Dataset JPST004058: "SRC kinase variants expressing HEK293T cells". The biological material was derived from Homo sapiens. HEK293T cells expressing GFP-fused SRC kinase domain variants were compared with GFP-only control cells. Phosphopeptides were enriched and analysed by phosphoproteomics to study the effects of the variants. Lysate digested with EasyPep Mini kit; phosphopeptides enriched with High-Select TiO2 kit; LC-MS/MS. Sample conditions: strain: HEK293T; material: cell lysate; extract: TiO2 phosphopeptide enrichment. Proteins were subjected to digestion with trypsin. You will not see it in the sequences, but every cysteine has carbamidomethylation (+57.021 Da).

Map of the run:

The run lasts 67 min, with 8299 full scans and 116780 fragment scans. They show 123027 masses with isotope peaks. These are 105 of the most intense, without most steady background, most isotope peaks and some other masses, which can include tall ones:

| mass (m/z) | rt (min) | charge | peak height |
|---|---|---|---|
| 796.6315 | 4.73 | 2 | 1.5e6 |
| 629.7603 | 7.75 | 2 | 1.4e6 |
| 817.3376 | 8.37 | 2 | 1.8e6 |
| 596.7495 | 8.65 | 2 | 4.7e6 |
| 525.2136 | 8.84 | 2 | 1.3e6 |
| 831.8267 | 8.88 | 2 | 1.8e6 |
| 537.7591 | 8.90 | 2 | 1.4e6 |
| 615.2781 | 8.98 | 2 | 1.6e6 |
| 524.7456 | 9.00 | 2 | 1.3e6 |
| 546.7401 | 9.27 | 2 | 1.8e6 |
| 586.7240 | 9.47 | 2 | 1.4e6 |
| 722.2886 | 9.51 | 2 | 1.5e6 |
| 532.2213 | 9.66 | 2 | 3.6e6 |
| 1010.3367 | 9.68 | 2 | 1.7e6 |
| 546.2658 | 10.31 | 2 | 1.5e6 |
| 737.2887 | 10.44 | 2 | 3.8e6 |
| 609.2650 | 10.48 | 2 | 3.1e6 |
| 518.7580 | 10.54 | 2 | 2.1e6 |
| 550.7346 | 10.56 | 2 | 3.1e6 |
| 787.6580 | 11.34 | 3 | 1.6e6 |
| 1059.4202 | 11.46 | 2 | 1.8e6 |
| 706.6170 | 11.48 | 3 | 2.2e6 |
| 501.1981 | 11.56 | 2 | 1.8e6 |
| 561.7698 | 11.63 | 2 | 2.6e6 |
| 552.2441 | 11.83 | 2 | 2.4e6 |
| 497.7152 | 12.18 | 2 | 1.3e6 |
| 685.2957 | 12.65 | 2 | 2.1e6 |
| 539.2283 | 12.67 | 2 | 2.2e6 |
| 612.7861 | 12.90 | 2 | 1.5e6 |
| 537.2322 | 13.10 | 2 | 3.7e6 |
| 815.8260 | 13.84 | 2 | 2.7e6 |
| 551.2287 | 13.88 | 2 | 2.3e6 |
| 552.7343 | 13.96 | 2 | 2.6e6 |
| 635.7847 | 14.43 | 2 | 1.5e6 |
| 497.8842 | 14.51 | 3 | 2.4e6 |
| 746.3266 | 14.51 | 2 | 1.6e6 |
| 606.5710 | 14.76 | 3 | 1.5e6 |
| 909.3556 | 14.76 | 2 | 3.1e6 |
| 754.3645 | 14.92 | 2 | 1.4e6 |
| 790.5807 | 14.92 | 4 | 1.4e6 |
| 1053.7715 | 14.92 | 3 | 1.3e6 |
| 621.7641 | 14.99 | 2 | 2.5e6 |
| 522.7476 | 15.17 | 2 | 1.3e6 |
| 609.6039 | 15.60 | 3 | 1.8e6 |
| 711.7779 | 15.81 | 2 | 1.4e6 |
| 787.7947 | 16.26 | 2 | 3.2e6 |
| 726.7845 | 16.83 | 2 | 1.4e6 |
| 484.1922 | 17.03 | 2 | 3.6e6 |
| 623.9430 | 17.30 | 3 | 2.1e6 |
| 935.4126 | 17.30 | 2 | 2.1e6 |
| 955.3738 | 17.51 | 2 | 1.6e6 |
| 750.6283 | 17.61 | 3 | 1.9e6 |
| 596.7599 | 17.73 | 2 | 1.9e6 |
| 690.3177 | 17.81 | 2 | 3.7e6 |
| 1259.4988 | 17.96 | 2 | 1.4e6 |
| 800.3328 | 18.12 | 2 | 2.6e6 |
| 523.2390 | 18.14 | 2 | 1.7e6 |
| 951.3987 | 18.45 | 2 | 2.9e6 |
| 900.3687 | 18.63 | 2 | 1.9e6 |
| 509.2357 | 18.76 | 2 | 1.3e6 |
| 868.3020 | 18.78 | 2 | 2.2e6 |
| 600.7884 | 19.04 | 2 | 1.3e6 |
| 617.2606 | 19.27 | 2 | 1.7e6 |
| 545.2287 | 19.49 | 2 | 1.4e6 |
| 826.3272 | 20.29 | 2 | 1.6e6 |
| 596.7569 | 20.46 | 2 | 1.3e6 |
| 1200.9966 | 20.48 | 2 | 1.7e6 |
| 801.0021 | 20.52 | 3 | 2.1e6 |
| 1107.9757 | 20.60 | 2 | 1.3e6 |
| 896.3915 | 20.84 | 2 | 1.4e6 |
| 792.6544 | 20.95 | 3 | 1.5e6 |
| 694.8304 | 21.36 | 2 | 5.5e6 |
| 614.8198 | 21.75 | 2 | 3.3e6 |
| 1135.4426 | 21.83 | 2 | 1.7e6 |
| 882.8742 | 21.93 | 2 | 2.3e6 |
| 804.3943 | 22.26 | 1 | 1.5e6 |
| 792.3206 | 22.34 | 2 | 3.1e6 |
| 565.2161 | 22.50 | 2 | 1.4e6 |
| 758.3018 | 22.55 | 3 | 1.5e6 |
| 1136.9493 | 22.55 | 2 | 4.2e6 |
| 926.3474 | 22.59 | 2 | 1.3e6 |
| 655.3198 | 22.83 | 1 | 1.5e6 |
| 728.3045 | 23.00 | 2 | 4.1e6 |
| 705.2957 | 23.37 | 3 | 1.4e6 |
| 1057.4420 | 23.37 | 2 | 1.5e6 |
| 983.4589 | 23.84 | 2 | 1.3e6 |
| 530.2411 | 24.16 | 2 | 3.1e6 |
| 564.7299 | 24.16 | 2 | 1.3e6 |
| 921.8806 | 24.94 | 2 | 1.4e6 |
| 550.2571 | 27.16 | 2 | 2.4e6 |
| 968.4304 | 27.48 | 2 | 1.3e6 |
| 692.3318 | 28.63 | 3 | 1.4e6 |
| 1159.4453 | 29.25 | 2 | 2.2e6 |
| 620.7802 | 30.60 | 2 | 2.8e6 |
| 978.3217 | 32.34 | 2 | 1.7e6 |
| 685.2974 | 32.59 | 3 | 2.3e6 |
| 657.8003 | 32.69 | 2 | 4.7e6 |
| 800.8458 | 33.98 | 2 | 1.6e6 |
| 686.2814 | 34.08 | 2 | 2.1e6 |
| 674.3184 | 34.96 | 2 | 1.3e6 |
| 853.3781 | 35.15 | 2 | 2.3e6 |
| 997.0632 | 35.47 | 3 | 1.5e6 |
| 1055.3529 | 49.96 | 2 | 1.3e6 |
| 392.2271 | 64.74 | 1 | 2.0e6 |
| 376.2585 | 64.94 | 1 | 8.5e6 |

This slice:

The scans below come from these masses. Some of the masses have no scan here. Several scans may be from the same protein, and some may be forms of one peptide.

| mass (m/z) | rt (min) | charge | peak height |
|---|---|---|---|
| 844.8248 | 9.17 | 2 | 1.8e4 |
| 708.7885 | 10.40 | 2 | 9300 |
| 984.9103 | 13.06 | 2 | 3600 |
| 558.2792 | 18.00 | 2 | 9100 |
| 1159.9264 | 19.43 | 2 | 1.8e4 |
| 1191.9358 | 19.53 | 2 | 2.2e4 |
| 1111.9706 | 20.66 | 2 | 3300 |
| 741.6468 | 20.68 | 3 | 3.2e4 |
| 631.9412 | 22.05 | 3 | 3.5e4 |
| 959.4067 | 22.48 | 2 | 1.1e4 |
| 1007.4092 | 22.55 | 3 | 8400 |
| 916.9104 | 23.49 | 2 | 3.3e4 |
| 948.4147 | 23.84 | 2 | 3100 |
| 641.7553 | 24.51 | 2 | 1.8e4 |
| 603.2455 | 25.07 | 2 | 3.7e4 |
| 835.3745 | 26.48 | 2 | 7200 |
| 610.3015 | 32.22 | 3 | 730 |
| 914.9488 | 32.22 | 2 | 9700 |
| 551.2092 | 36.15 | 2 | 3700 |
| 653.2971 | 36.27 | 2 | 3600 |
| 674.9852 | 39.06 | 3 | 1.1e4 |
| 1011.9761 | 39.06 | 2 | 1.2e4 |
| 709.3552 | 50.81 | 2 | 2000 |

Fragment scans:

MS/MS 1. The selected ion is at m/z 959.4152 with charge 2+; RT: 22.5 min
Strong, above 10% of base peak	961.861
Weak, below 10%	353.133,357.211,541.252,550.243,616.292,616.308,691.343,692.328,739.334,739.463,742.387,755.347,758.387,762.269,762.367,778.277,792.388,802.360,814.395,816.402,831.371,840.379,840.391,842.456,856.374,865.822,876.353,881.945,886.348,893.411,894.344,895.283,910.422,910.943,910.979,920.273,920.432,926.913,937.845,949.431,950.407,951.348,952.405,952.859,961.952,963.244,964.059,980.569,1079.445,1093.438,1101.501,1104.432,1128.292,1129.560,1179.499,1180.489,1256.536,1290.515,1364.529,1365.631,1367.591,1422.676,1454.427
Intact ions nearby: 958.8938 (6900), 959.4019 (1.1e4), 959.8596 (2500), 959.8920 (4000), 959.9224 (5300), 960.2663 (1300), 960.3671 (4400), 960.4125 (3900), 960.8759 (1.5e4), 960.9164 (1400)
Top candidate: KGSLS[Phospho]SVTPS[Phospho]PTPENEK [very low] or KGS[Phospho]LSSVTPS[Phospho]PTPENEK [very low] or KGSLSS[Phospho]VTPS[Phospho]PTPENEK [very low]
The site of the modification is ambiguous.
From: Amyloid beta precursor protein binding family B member 2 (APBB2, Q92870), if the peptide is right
Assignments, assuming the first: 541.252 [y10-H3PO4++] | 616.292 [y5] | 739.334 [b7] | 814.395 [y7] | 840.391 [b8] | 886.348 [b16++] | 910.422 [p-H3PO4++] | 950.407 [p-H2O++] | 1104.432 [b10] | 1179.499 [y10]

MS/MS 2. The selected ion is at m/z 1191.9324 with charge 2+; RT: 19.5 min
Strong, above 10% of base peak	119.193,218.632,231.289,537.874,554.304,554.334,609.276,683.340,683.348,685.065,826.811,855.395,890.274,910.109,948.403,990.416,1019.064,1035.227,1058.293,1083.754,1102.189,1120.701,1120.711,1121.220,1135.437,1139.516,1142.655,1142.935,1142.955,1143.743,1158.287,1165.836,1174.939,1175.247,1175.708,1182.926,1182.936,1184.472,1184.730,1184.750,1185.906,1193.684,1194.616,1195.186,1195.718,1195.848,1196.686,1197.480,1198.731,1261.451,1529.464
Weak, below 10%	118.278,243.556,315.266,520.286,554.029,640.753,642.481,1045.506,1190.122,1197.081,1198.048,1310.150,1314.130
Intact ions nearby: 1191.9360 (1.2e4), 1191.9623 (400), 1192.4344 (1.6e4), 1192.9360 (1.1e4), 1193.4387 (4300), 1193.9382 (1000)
Top candidate: MREDY[Phospho]DS[Phospho]VEQDGDEPGPQR [low]
From: RNA-binding protein 8A (RBM8A, Q9Y5S9), if the peptide is right
Assignments: 554.304 [y5] | 683.348 [y6] | 855.395 [y8] | 890.274 [b6] | 1142.935 [p-H3PO4++] | 1182.926 [p-H2O++]

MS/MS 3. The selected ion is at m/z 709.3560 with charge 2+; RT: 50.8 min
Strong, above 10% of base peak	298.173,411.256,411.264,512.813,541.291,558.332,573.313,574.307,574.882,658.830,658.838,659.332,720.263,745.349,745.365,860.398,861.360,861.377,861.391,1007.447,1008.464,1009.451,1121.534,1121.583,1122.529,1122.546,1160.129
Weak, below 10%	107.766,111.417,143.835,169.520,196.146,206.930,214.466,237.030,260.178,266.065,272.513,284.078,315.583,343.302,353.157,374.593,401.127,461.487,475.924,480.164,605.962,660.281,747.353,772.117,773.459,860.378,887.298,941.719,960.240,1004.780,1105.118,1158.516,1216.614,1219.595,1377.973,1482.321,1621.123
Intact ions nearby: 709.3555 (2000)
Top candidate: TPVLFDIY[Phospho]EIK [high]
From: Annexin A11 (ANXA11, P50995)
Assignments: 298.173 [b3] | 411.264 [b4] | 558.332 [b5] | 658.830 [y10++] | 745.349 [y5] | 860.378 [y6] | 1007.447 [y7] | 1158.516 [b9] | 1219.595 [y9]

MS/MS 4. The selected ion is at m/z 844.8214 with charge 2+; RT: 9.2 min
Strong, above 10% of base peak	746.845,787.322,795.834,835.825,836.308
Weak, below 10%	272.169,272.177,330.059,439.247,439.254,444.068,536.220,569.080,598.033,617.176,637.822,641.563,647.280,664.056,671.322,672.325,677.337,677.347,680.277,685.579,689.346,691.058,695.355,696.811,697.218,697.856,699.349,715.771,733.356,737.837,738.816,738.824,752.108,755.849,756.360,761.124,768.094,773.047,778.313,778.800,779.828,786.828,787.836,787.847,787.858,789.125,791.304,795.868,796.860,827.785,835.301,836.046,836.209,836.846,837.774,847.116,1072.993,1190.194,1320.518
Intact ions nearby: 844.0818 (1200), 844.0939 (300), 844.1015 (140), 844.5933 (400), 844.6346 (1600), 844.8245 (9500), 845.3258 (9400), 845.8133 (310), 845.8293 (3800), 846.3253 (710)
Top candidate: no peptide assigned

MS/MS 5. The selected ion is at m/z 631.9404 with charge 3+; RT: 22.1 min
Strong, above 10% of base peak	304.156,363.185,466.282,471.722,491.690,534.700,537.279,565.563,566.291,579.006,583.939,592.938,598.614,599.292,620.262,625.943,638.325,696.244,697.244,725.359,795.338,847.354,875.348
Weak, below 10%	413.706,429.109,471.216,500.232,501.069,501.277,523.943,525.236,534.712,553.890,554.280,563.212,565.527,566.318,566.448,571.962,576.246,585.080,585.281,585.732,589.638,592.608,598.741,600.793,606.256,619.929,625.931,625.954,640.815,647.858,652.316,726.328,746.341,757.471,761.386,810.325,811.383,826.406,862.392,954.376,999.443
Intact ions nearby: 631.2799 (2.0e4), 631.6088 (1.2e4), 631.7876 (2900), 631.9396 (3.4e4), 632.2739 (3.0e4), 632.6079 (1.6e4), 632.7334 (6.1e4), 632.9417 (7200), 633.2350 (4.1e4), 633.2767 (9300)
Top candidate: SLY[Phospho]HDISGDTSGDYRK [fairly high]
From: Annexin A11 (ANXA11, P50995)
Assignments: 363.185 [y6++] | 413.706 [y7++] | 466.282 [y3] | 471.216 [y8++] | 534.700 [b9++] | 563.212 [b4-H2O] | 599.292 [p-H3PO4+++] | 625.931 [p-H2O+++] | 638.325 [y5] | 696.244 [b5] | 725.359 [y6] | 826.406 [y7] | 847.354 [y14++]

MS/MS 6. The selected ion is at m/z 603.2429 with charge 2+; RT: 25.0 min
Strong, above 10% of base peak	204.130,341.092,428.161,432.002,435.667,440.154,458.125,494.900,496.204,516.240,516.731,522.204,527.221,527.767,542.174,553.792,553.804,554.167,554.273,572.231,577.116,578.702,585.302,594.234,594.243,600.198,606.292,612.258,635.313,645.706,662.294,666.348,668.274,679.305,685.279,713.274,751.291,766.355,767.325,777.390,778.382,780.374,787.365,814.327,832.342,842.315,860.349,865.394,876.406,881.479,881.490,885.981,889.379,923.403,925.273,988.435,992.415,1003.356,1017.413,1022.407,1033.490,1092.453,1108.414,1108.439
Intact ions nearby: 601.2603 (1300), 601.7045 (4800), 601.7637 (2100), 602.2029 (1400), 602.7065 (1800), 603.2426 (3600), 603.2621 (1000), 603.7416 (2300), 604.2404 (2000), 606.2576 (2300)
Top candidate: PY[Phospho]VCLECGK [high]
From: Zinc finger protein 787 (ZNF787, Q6DD87)
Assignments: 341.092 [b2] | 440.154 [b3] | 594.234 [p-H2O++] | 600.198 [b4] | 606.292 [y5] | 685.279 [a5] | 713.274 [b5] | 814.327 [a6] | 842.315 [b6] | 865.394 [y7] | 1108.414 [y8]

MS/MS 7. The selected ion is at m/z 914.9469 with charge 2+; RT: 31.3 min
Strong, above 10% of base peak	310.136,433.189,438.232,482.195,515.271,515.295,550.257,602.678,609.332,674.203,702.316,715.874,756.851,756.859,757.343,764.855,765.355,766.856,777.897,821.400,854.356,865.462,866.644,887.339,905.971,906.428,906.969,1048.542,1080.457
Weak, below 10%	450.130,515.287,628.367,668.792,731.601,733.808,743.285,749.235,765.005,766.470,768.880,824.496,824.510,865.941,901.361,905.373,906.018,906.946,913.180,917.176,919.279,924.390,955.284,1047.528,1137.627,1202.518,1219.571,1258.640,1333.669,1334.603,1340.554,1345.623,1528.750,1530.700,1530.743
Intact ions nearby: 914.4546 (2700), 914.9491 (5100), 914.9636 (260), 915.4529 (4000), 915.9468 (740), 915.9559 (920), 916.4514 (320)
Top candidate: SVLPPDGNGS[Phospho]PVLPDKR at M+1 [fairly high]
From: ADP-ribosylation factor-like protein 6-interacting protein 6 (ARL6IP6, Q8N6S5)
Assignments: 515.295 [y4] | 609.332 [b6] | 628.367 [y5] | 715.874 [y14-H3PO4++] | 764.855 [y14++] | 765.355 [y14++ isotope] | 821.400 [y15++] | 824.496 [y7] | 865.462 [p-H3PO4++] | 906.428 [b10-H3PO4] | 1219.571 [y11] | 1333.669 [y13-H3PO4] | 1334.603 [y12]

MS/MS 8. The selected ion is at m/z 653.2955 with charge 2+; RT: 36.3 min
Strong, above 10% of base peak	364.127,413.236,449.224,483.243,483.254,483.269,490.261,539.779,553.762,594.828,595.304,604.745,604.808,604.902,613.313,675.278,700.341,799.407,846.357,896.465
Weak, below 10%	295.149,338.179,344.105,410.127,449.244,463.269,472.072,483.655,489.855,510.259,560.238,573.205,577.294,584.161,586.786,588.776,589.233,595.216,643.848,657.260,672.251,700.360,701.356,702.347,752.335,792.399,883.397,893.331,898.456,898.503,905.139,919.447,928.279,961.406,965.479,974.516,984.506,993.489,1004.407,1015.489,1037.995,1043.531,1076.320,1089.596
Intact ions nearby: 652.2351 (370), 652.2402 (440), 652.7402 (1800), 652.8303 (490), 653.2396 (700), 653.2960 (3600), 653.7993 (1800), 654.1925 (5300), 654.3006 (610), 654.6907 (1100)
Top candidate: ELS[Phospho]PVSFQYR [high]
From: RWD domain-containing protein 4 (RWDD4, Q6NW29)
Assignments: 338.179 [y2] | 364.127 [internal S[Phospho]PV] | 410.127 [b3] | 483.243 [y8-H3PO4++] | 539.779 [y9-H3PO4++] | 588.776 [y9++] | 595.304 [b6-H3PO4] | 613.313 [y4] | 675.278 [b6-H2O] | 700.341 [y5] | 799.407 [y6] | 896.465 [y7] | 965.479 [y8-H3PO4]

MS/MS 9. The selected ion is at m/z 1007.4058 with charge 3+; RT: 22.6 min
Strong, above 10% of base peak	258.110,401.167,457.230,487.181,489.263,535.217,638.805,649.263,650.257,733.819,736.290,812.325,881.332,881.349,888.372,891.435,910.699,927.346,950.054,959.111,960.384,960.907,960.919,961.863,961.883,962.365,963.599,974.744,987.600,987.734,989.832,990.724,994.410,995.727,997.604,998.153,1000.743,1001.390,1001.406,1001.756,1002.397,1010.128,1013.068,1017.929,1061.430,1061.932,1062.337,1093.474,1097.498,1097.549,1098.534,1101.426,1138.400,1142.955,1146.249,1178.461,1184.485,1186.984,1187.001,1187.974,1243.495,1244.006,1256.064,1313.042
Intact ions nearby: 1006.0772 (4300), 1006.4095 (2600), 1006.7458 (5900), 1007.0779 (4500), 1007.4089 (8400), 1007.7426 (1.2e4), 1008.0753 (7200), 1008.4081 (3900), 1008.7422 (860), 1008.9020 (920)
Top candidate: SSTQMNSYSDSGY[Phospho]QEAGSFHNSQNVSK [fairly high]
From: Plakophilin-4 (PKP4, Q99569)
Assignments: 258.110 [b3-H2O] | 457.230 [y8++] | 535.217 [b5] | 649.263 [b6] | 736.290 [b7] | 881.349 [b8-H2O] | 888.372 [y15++] | 960.384 [y17++] | 974.744 [p-H3PO4+++] | 1001.406 [p-H2O+++] | 1017.929 [y18++] | 1061.430 [y19++] | 1101.426 [b10] | 1142.955 [y20++] | 1243.495 [y22++] | 1244.006 [y22++ isotope]

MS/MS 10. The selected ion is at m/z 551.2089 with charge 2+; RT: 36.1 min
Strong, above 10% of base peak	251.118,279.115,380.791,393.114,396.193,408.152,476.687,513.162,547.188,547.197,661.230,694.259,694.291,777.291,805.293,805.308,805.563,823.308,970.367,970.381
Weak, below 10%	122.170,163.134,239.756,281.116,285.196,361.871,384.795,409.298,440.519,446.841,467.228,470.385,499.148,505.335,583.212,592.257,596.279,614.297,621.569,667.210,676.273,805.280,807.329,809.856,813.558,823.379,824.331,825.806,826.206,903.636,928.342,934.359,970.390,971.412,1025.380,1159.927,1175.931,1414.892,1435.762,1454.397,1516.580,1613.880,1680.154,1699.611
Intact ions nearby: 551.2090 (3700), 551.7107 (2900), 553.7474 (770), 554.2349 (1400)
Top candidate: MFEFY[Phospho]ER [high]
From: NADH dehydrogenase [ubiquinone] iron-sulfur protein 2, mitochondrial (NDUFS2, O75306)
Assignments: 251.118 [a2] | 279.115 [b2] | 408.152 [b3] | 476.687 [y6-H2O++] | 547.188 [y3] | 667.210 [internal FEFY[Phospho]] | 694.259 [y4] | 805.293 [y5-H2O] | 823.308 [y5] | 970.367 [y6]

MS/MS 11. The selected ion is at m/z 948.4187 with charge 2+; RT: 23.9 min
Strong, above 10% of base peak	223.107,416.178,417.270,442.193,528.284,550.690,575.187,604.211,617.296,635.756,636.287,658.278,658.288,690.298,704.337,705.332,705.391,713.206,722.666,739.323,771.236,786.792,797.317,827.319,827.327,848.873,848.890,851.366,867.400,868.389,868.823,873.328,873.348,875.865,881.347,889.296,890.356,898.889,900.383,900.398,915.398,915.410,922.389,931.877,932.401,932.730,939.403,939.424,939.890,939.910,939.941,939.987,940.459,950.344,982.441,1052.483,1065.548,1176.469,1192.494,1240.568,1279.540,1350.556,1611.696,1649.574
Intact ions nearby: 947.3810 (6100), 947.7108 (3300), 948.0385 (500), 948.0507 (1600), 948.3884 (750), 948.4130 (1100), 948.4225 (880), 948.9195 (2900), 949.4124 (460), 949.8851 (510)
Top candidate: QASEQNWANYSAEQNR [high]
From: Gap junction alpha-1 protein (GJA1, P17302)
Assignments: 416.178 [b4] | 617.296 [y5] | 658.278 [b6] | 704.337 [y6] | 827.327 [b7-NH3] | 848.873 [y14++] | 867.400 [y7] | 875.865 [y15-NH3++] | 915.398 [b8] | 939.403 [p-H2O++] | 939.910 [p-NH3++] | 1052.483 [y9] | 1192.494 [b10] | 1279.540 [b11] | 1350.556 [b12]

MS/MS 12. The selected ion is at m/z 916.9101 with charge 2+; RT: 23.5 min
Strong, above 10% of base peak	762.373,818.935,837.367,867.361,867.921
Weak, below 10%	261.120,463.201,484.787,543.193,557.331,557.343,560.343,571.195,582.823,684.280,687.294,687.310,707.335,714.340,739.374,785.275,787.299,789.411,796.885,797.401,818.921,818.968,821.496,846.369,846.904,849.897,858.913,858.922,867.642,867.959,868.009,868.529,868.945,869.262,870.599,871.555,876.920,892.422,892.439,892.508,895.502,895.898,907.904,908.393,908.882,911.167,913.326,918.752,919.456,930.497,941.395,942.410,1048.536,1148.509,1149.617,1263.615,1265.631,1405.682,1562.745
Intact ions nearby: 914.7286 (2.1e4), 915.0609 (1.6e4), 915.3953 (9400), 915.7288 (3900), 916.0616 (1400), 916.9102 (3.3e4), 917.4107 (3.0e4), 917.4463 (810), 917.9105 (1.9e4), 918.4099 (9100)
Top candidate: AAS[Phospho]PYSQRPAS[Phospho]PTAIR [fairly high]
From: Plakophilin-4 (PKP4, Q99569)
Assignments: 557.343 [y5] | 687.310 [b7-H3PO4] | 762.373 [y13++] | 785.275 [b7] | 796.885 [y14-H3PO4++] | 837.367 [y14-NH3++] | 867.921 [p-H3PO4++] | 892.422 [y8] | 907.904 [p-H2O++] | 908.393 [p-NH3++] | 941.395 [b8] | 1048.536 [y9] | 1263.615 [y11]

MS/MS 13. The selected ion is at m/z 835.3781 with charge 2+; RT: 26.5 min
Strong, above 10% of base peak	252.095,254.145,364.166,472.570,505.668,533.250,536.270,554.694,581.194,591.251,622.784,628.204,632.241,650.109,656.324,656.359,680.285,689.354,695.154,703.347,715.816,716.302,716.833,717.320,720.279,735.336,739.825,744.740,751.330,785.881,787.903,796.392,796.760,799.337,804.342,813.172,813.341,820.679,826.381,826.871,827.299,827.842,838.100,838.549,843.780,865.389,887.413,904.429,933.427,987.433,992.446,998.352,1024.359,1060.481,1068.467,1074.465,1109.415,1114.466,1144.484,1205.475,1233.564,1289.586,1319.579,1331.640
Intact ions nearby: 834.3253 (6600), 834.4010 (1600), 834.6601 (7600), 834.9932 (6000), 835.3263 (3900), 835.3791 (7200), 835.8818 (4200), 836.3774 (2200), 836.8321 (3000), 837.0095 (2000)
Top candidate: APAPKPY[Phospho]VCLECGK [fairly high]
From: Zinc finger protein 787 (ZNF787, Q6DD87)
Assignments: 364.166 [y3] | 715.816 [y11++] | 751.330 [y12++] | 826.381 [p-H2O++] | 826.871 [p-NH3++] | 865.389 [y7] | 887.413 [b8-NH3] | 904.429 [b8] | 1205.475 [y9] | 1289.586 [b11-NH3]

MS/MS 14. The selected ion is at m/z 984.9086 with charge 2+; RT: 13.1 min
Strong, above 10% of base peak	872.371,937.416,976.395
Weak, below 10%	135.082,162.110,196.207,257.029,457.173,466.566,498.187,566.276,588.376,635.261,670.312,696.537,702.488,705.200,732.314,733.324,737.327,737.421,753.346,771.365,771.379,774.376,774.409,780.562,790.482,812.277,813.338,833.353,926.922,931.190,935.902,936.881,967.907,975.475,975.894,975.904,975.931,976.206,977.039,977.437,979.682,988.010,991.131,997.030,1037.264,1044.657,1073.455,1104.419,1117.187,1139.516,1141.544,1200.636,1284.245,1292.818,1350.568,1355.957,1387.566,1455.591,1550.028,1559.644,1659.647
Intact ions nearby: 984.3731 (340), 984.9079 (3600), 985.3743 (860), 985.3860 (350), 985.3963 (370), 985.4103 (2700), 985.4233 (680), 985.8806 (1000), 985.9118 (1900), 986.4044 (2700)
Top candidate: QPASAQSTPS[Phospho]TTPHSS[Phospho]PK [very low] or QPASAQSTPST[Phospho]TPHSS[Phospho]PK [very low] or QPASAQST[Phospho]PSTTPHSS[Phospho]PK [very low] or QPASAQSTPS[Phospho]TTPHS[Phospho]SPK [very low]
The site of the modification is ambiguous.
From: Putative monooxygenase p33MONOX (KIAA1191, Q96A73), if the peptide is right
Assignments, assuming the first: 498.187 [y4] | 635.261 [y5] | 670.312 [b7] | 732.314 [y6] | 753.346 [b8-H2O] | 771.365 [b8] | 833.353 [y7] | 935.902 [p-H3PO4++] | 975.904 [p-H2O++] | 976.395 [p-NH3++] | 1139.516 [b12-H3PO4]

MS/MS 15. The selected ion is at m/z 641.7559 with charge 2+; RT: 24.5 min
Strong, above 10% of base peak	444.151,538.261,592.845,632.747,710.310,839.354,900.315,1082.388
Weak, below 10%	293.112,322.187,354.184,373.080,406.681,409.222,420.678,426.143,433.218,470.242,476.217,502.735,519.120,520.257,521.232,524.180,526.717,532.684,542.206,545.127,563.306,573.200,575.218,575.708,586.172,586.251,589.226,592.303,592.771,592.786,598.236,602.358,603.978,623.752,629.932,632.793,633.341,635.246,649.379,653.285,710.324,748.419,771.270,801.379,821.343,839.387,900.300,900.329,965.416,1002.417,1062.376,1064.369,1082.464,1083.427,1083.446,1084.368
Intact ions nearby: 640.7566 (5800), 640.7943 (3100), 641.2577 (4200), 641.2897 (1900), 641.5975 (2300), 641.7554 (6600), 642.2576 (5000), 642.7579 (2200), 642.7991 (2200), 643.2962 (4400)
Top candidate: SIY[Phospho]EGDESFR [high]
From: RWD domain-containing protein 4 (RWDD4, Q6NW29)
Assignments: 322.187 [y2] | 373.080 [internal Y[Phospho]E] | 409.222 [y3] | 426.143 [b3-H2O] | 444.151 [b3] | 520.257 [y4-H2O] | 521.232 [y4-NH3] | 532.684 [y8-H2O++] | 538.261 [y4] | 545.127 [internal Y[Phospho]EGD] | 573.200 [b4] | 589.226 [y9-H2O++] | 592.771 [p-H3PO4++] | 598.236 [y9++] | 632.747 [p-H2O++] | 653.285 [y5] | 710.310 [y6] | 821.343 [y7-H2O] | 839.354 [y7] | 1064.369 [y8-H2O] | 1082.388 [y8]

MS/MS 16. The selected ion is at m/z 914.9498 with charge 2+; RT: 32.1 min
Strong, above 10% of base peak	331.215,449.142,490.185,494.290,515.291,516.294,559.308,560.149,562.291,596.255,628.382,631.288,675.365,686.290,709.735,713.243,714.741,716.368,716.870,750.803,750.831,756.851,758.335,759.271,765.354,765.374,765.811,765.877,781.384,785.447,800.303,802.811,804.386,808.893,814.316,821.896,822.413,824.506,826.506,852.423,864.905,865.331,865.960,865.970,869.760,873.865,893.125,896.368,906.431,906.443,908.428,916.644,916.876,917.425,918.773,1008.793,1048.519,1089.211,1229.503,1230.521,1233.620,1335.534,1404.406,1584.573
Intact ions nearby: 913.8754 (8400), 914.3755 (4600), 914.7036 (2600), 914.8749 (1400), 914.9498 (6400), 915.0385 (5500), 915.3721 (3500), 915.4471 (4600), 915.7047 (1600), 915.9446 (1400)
Top candidate: SVLPPDGN[Deamidated]GS[Phospho]PVLPDKR [low]
From: ADP-ribosylation factor-like protein 6-interacting protein 6 (ARL6IP6, Q8N6S5), if the peptide is right
Assignments: 494.290 [b5] | 515.291 [y4] | 628.382 [y5] | 716.368 [y14-H3PO4++] | 716.870 [y14-H3PO4++ isotope] | 756.851 [y14-NH3++] | 765.354 [y14++] | 781.384 [b8] | 821.896 [y15++] | 824.506 [y7] | 865.960 [p-H3PO4++] | 906.431 [p-NH3++] | 1048.519 [y9]

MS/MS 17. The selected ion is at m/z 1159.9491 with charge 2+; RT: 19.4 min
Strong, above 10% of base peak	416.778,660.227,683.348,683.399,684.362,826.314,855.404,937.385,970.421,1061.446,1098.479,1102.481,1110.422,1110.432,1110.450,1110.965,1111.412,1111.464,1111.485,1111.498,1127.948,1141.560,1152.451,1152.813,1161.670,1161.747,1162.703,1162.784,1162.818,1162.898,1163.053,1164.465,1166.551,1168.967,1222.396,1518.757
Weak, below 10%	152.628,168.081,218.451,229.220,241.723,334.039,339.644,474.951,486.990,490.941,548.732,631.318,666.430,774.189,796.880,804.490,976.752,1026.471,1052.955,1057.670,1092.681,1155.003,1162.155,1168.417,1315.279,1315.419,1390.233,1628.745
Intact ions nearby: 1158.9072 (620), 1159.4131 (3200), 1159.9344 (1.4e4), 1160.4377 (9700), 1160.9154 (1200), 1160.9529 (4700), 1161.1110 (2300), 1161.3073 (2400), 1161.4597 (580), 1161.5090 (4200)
Top candidate: M[Oxidation]REDYDS[Phospho]VEQDGDEPGPQR [fairly high]
From: RNA-binding protein 8A (RBM8A, Q9Y5S9)
Assignments: 683.348 [y6] | 826.314 [b6] | 855.404 [y8] | 970.421 [y9] | 1098.479 [y10] | 1110.965 [p-H3PO4++] | 1127.948 [p-CH4SO++]

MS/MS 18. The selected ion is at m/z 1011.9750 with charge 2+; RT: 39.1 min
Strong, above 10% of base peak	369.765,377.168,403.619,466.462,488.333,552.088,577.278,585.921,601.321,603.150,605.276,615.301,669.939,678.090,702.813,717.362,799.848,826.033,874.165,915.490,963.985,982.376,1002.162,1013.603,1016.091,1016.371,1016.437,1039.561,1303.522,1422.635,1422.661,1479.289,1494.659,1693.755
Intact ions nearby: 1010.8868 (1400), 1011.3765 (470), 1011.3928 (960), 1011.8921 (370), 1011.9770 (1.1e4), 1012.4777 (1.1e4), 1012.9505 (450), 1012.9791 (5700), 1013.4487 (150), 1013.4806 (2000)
Top candidate: VTEGLTDVILY[Phospho]HQPDDK [fairly high]
From: Heterogeneous nuclear ribonucleoprotein Q (SYNCRIP, O60506)
Assignments: 377.168 [y3] | 601.321 [b6] | 702.813 [y11-H2O++] | 982.376 [y7] | 1422.635 [y11]

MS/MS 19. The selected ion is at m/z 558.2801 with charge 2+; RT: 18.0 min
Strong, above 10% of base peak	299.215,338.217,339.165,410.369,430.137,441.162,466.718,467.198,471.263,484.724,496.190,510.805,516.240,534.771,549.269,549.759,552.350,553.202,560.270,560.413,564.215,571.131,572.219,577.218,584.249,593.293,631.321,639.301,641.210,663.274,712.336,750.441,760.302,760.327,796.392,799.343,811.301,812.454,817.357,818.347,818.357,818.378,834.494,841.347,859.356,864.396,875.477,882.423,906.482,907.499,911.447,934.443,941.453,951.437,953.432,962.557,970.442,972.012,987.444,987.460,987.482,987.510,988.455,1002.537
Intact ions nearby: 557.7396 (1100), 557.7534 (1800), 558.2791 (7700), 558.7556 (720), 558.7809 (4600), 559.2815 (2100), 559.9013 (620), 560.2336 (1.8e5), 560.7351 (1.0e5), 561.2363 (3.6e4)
Top candidate: KGIGPVY[Phospho]SSK [high]
From: Adenylosuccinate synthetase isozyme 2 (ADSS2, P30520)
Assignments: 299.215 [b3] | 338.217 [b4-H2O] | 430.137 [internal VY[Phospho]S] | 549.269 [p-H2O++] | 549.759 [p-NH3++] | 552.350 [b6] | 564.215 [y4] | 663.274 [y5] | 760.327 [y6] | 799.343 [y7-H2O] | 817.357 [y7] | 864.396 [b8-H2O] | 882.423 [b8] | 951.437 [b9-H2O] | 970.442 [y9-NH3] | 987.460 [y9] | 988.455 [y9 isotope]

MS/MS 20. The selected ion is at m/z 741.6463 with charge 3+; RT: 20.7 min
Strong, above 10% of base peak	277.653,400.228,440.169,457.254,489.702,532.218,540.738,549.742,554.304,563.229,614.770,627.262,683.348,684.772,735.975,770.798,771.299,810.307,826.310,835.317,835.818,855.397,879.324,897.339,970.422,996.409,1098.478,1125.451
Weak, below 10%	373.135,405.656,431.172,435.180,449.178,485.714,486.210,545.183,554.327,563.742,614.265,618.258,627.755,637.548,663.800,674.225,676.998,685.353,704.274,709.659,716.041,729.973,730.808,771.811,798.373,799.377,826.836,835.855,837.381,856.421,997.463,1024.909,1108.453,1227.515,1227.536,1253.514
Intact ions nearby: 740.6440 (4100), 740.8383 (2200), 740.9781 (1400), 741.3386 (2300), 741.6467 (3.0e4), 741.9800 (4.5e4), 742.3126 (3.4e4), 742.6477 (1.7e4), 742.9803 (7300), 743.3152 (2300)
Compared with scan 17, the neutral mass is about 95.97 Da lighter. The peaks in common include scan 17's y6, y8, y9 and y10.
Top candidate: MREDYDSVEQDGDEPGPQR [high]
From: RNA-binding protein 8A (RBM8A, Q9Y5S9)
Assignments: 277.653 [y5++] | 373.135 [internal EQD] | 400.228 [y3] | 405.656 [b6++] | 440.169 [b7-H2O++] | 449.178 [b7++] | 457.254 [y4] | 485.714 [y9++] | 489.702 [b8-H2O++] | 532.218 [b4] | 540.738 [y10-H2O++] | 549.742 [y10++] | 554.304 [y5] | 563.229 [b9++] | 614.265 [y11++] | 614.770 [y11++ isotope] | 618.258 [b10-H2O++] | 627.262 [b10++] | 663.800 [y12++] | 683.348 [y6] | 684.772 [b11++] | 704.274 [b12-H2O++] | 735.975 [p-NH3+++] | 770.798 [b13++] | 771.299 [b13++ isotope] | 798.373 [y7] | 799.377 [y7 isotope] | 810.307 [b6] | 826.310 [b14-H2O++] | 835.317 [b14++] | 837.381 [y8-H2O] | 855.397 [y8] | 879.324 [b7-H2O] | 897.339 [b7] | 970.422 [y9] | 996.409 [b8] | 1024.909 [b18++] | 1098.478 [y10] | 1125.451 [b9] | 1227.515 [y11] | 1253.514 [b10]

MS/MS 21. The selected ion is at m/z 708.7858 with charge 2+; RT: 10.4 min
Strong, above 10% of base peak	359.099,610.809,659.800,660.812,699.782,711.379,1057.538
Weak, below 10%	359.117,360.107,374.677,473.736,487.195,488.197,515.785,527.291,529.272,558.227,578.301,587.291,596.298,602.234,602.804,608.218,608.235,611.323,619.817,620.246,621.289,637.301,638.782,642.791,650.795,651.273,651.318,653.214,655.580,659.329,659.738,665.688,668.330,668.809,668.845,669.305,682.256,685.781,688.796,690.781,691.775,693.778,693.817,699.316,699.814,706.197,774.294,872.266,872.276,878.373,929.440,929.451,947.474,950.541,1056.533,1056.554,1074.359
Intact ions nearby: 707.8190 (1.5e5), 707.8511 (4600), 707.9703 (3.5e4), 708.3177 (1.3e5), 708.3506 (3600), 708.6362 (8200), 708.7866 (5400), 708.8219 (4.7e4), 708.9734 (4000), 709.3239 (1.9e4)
Top candidate: S[Phospho]RSQS[Phospho]PSPSPAR [low] or SRS[Phospho]QS[Phospho]PSPSPAR [very low]
The site of the modification is ambiguous.
From: CLK4-associating serine/arginine rich protein (CLASRP, Q8N2M8)
Assignments, assuming the first: 527.291 [y5] | 608.218 [b5-H3PO4] | 659.800 [p-H3PO4++] | 699.782 [p-H2O++] | 706.197 [b5] | 711.379 [y7] | 872.266 [b7-H2O] | 878.373 [y8] | 1074.359 [b9]

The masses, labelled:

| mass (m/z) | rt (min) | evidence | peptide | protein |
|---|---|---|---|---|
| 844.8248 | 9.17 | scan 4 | no label | - |
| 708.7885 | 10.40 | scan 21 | S[Phospho]RSQS[Phospho]PSPSPAR (site uncertain) | CLASRP |
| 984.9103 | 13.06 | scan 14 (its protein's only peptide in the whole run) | QPASAQSTPS[Phospho]TTPHSS[Phospho]PK (only a guess) | KIAA1191, if the peptide is right (rests on one peptide) |
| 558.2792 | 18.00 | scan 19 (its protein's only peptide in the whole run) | KGIGPVY[Phospho]SSK | ADSS2 (rests on one peptide) |
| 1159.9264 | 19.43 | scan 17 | M[Oxidation]REDYDS[Phospho]VEQDGDEPGPQR | RBM8A |
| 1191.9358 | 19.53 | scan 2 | MREDY[Phospho]DS[Phospho]VEQDGDEPGPQR (uncertain) | RBM8A, if the peptide is right |
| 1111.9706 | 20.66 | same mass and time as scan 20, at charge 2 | MREDYDSVEQDGDEPGPQR | RBM8A |
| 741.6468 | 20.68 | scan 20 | MREDYDSVEQDGDEPGPQR | RBM8A |
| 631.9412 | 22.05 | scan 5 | SLY[Phospho]HDISGDTSGDYRK | ANXA11 |
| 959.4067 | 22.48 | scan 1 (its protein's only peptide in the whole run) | KGSLS[Phospho]SVTPS[Phospho]PTPENEK (only a guess) | APBB2, if the peptide is right (rests on one peptide) |
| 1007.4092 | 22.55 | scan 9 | SSTQMNSYSDSGY[Phospho]QEAGSFHNSQNVSK | PKP4 |
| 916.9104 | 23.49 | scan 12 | AAS[Phospho]PYSQRPAS[Phospho]PTAIR | PKP4 |
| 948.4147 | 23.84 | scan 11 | QASEQNWANYSAEQNR | GJA1 |
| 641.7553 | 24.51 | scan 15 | SIY[Phospho]EGDESFR | RWDD4 |
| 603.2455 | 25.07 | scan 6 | PY[Phospho]VCLECGK | ZNF787 |
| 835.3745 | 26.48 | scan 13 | APAPKPY[Phospho]VCLECGK | ZNF787 |
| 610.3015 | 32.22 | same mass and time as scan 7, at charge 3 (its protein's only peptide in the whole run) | SVLPPDGNGS[Phospho]PVLPDKR at M+1 | ARL6IP6 (rests on one peptide) |
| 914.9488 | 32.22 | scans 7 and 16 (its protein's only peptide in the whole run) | SVLPPDGNGS[Phospho]PVLPDKR at M+1 | ARL6IP6 (rests on one peptide) |
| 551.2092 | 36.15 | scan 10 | MFEFY[Phospho]ER | NDUFS2 |
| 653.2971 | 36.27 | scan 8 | ELS[Phospho]PVSFQYR | RWDD4 |
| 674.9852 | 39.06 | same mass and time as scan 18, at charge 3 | VTEGLTDVILY[Phospho]HQPDDK | SYNCRIP |
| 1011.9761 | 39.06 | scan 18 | VTEGLTDVILY[Phospho]HQPDDK | SYNCRIP |
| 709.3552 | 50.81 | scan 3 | TPVLFDIY[Phospho]EIK | ANXA11 |

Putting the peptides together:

- Scans 3 and 5: 2 peptides of Annexin A11 (ANXA11, P50995). These scans cover residues 272-282 and 480-495 of its 505 residues.
- Scans 6 and 13: 2 peptides of Zinc finger protein 787 (ZNF787, Q6DD87). These scans cover residues 274-287 of its 382 residues.
- Scans 8 and 15: 2 peptides of RWD domain-containing protein 4 (RWDD4, Q6NW29). These scans cover residues 16-35 of its 188 residues.
- Scans 9 and 12: 2 peptides of Plakophilin-4 (PKP4, Q99569). These scans cover residues 145-171 and 271-286 of its 1192 residues.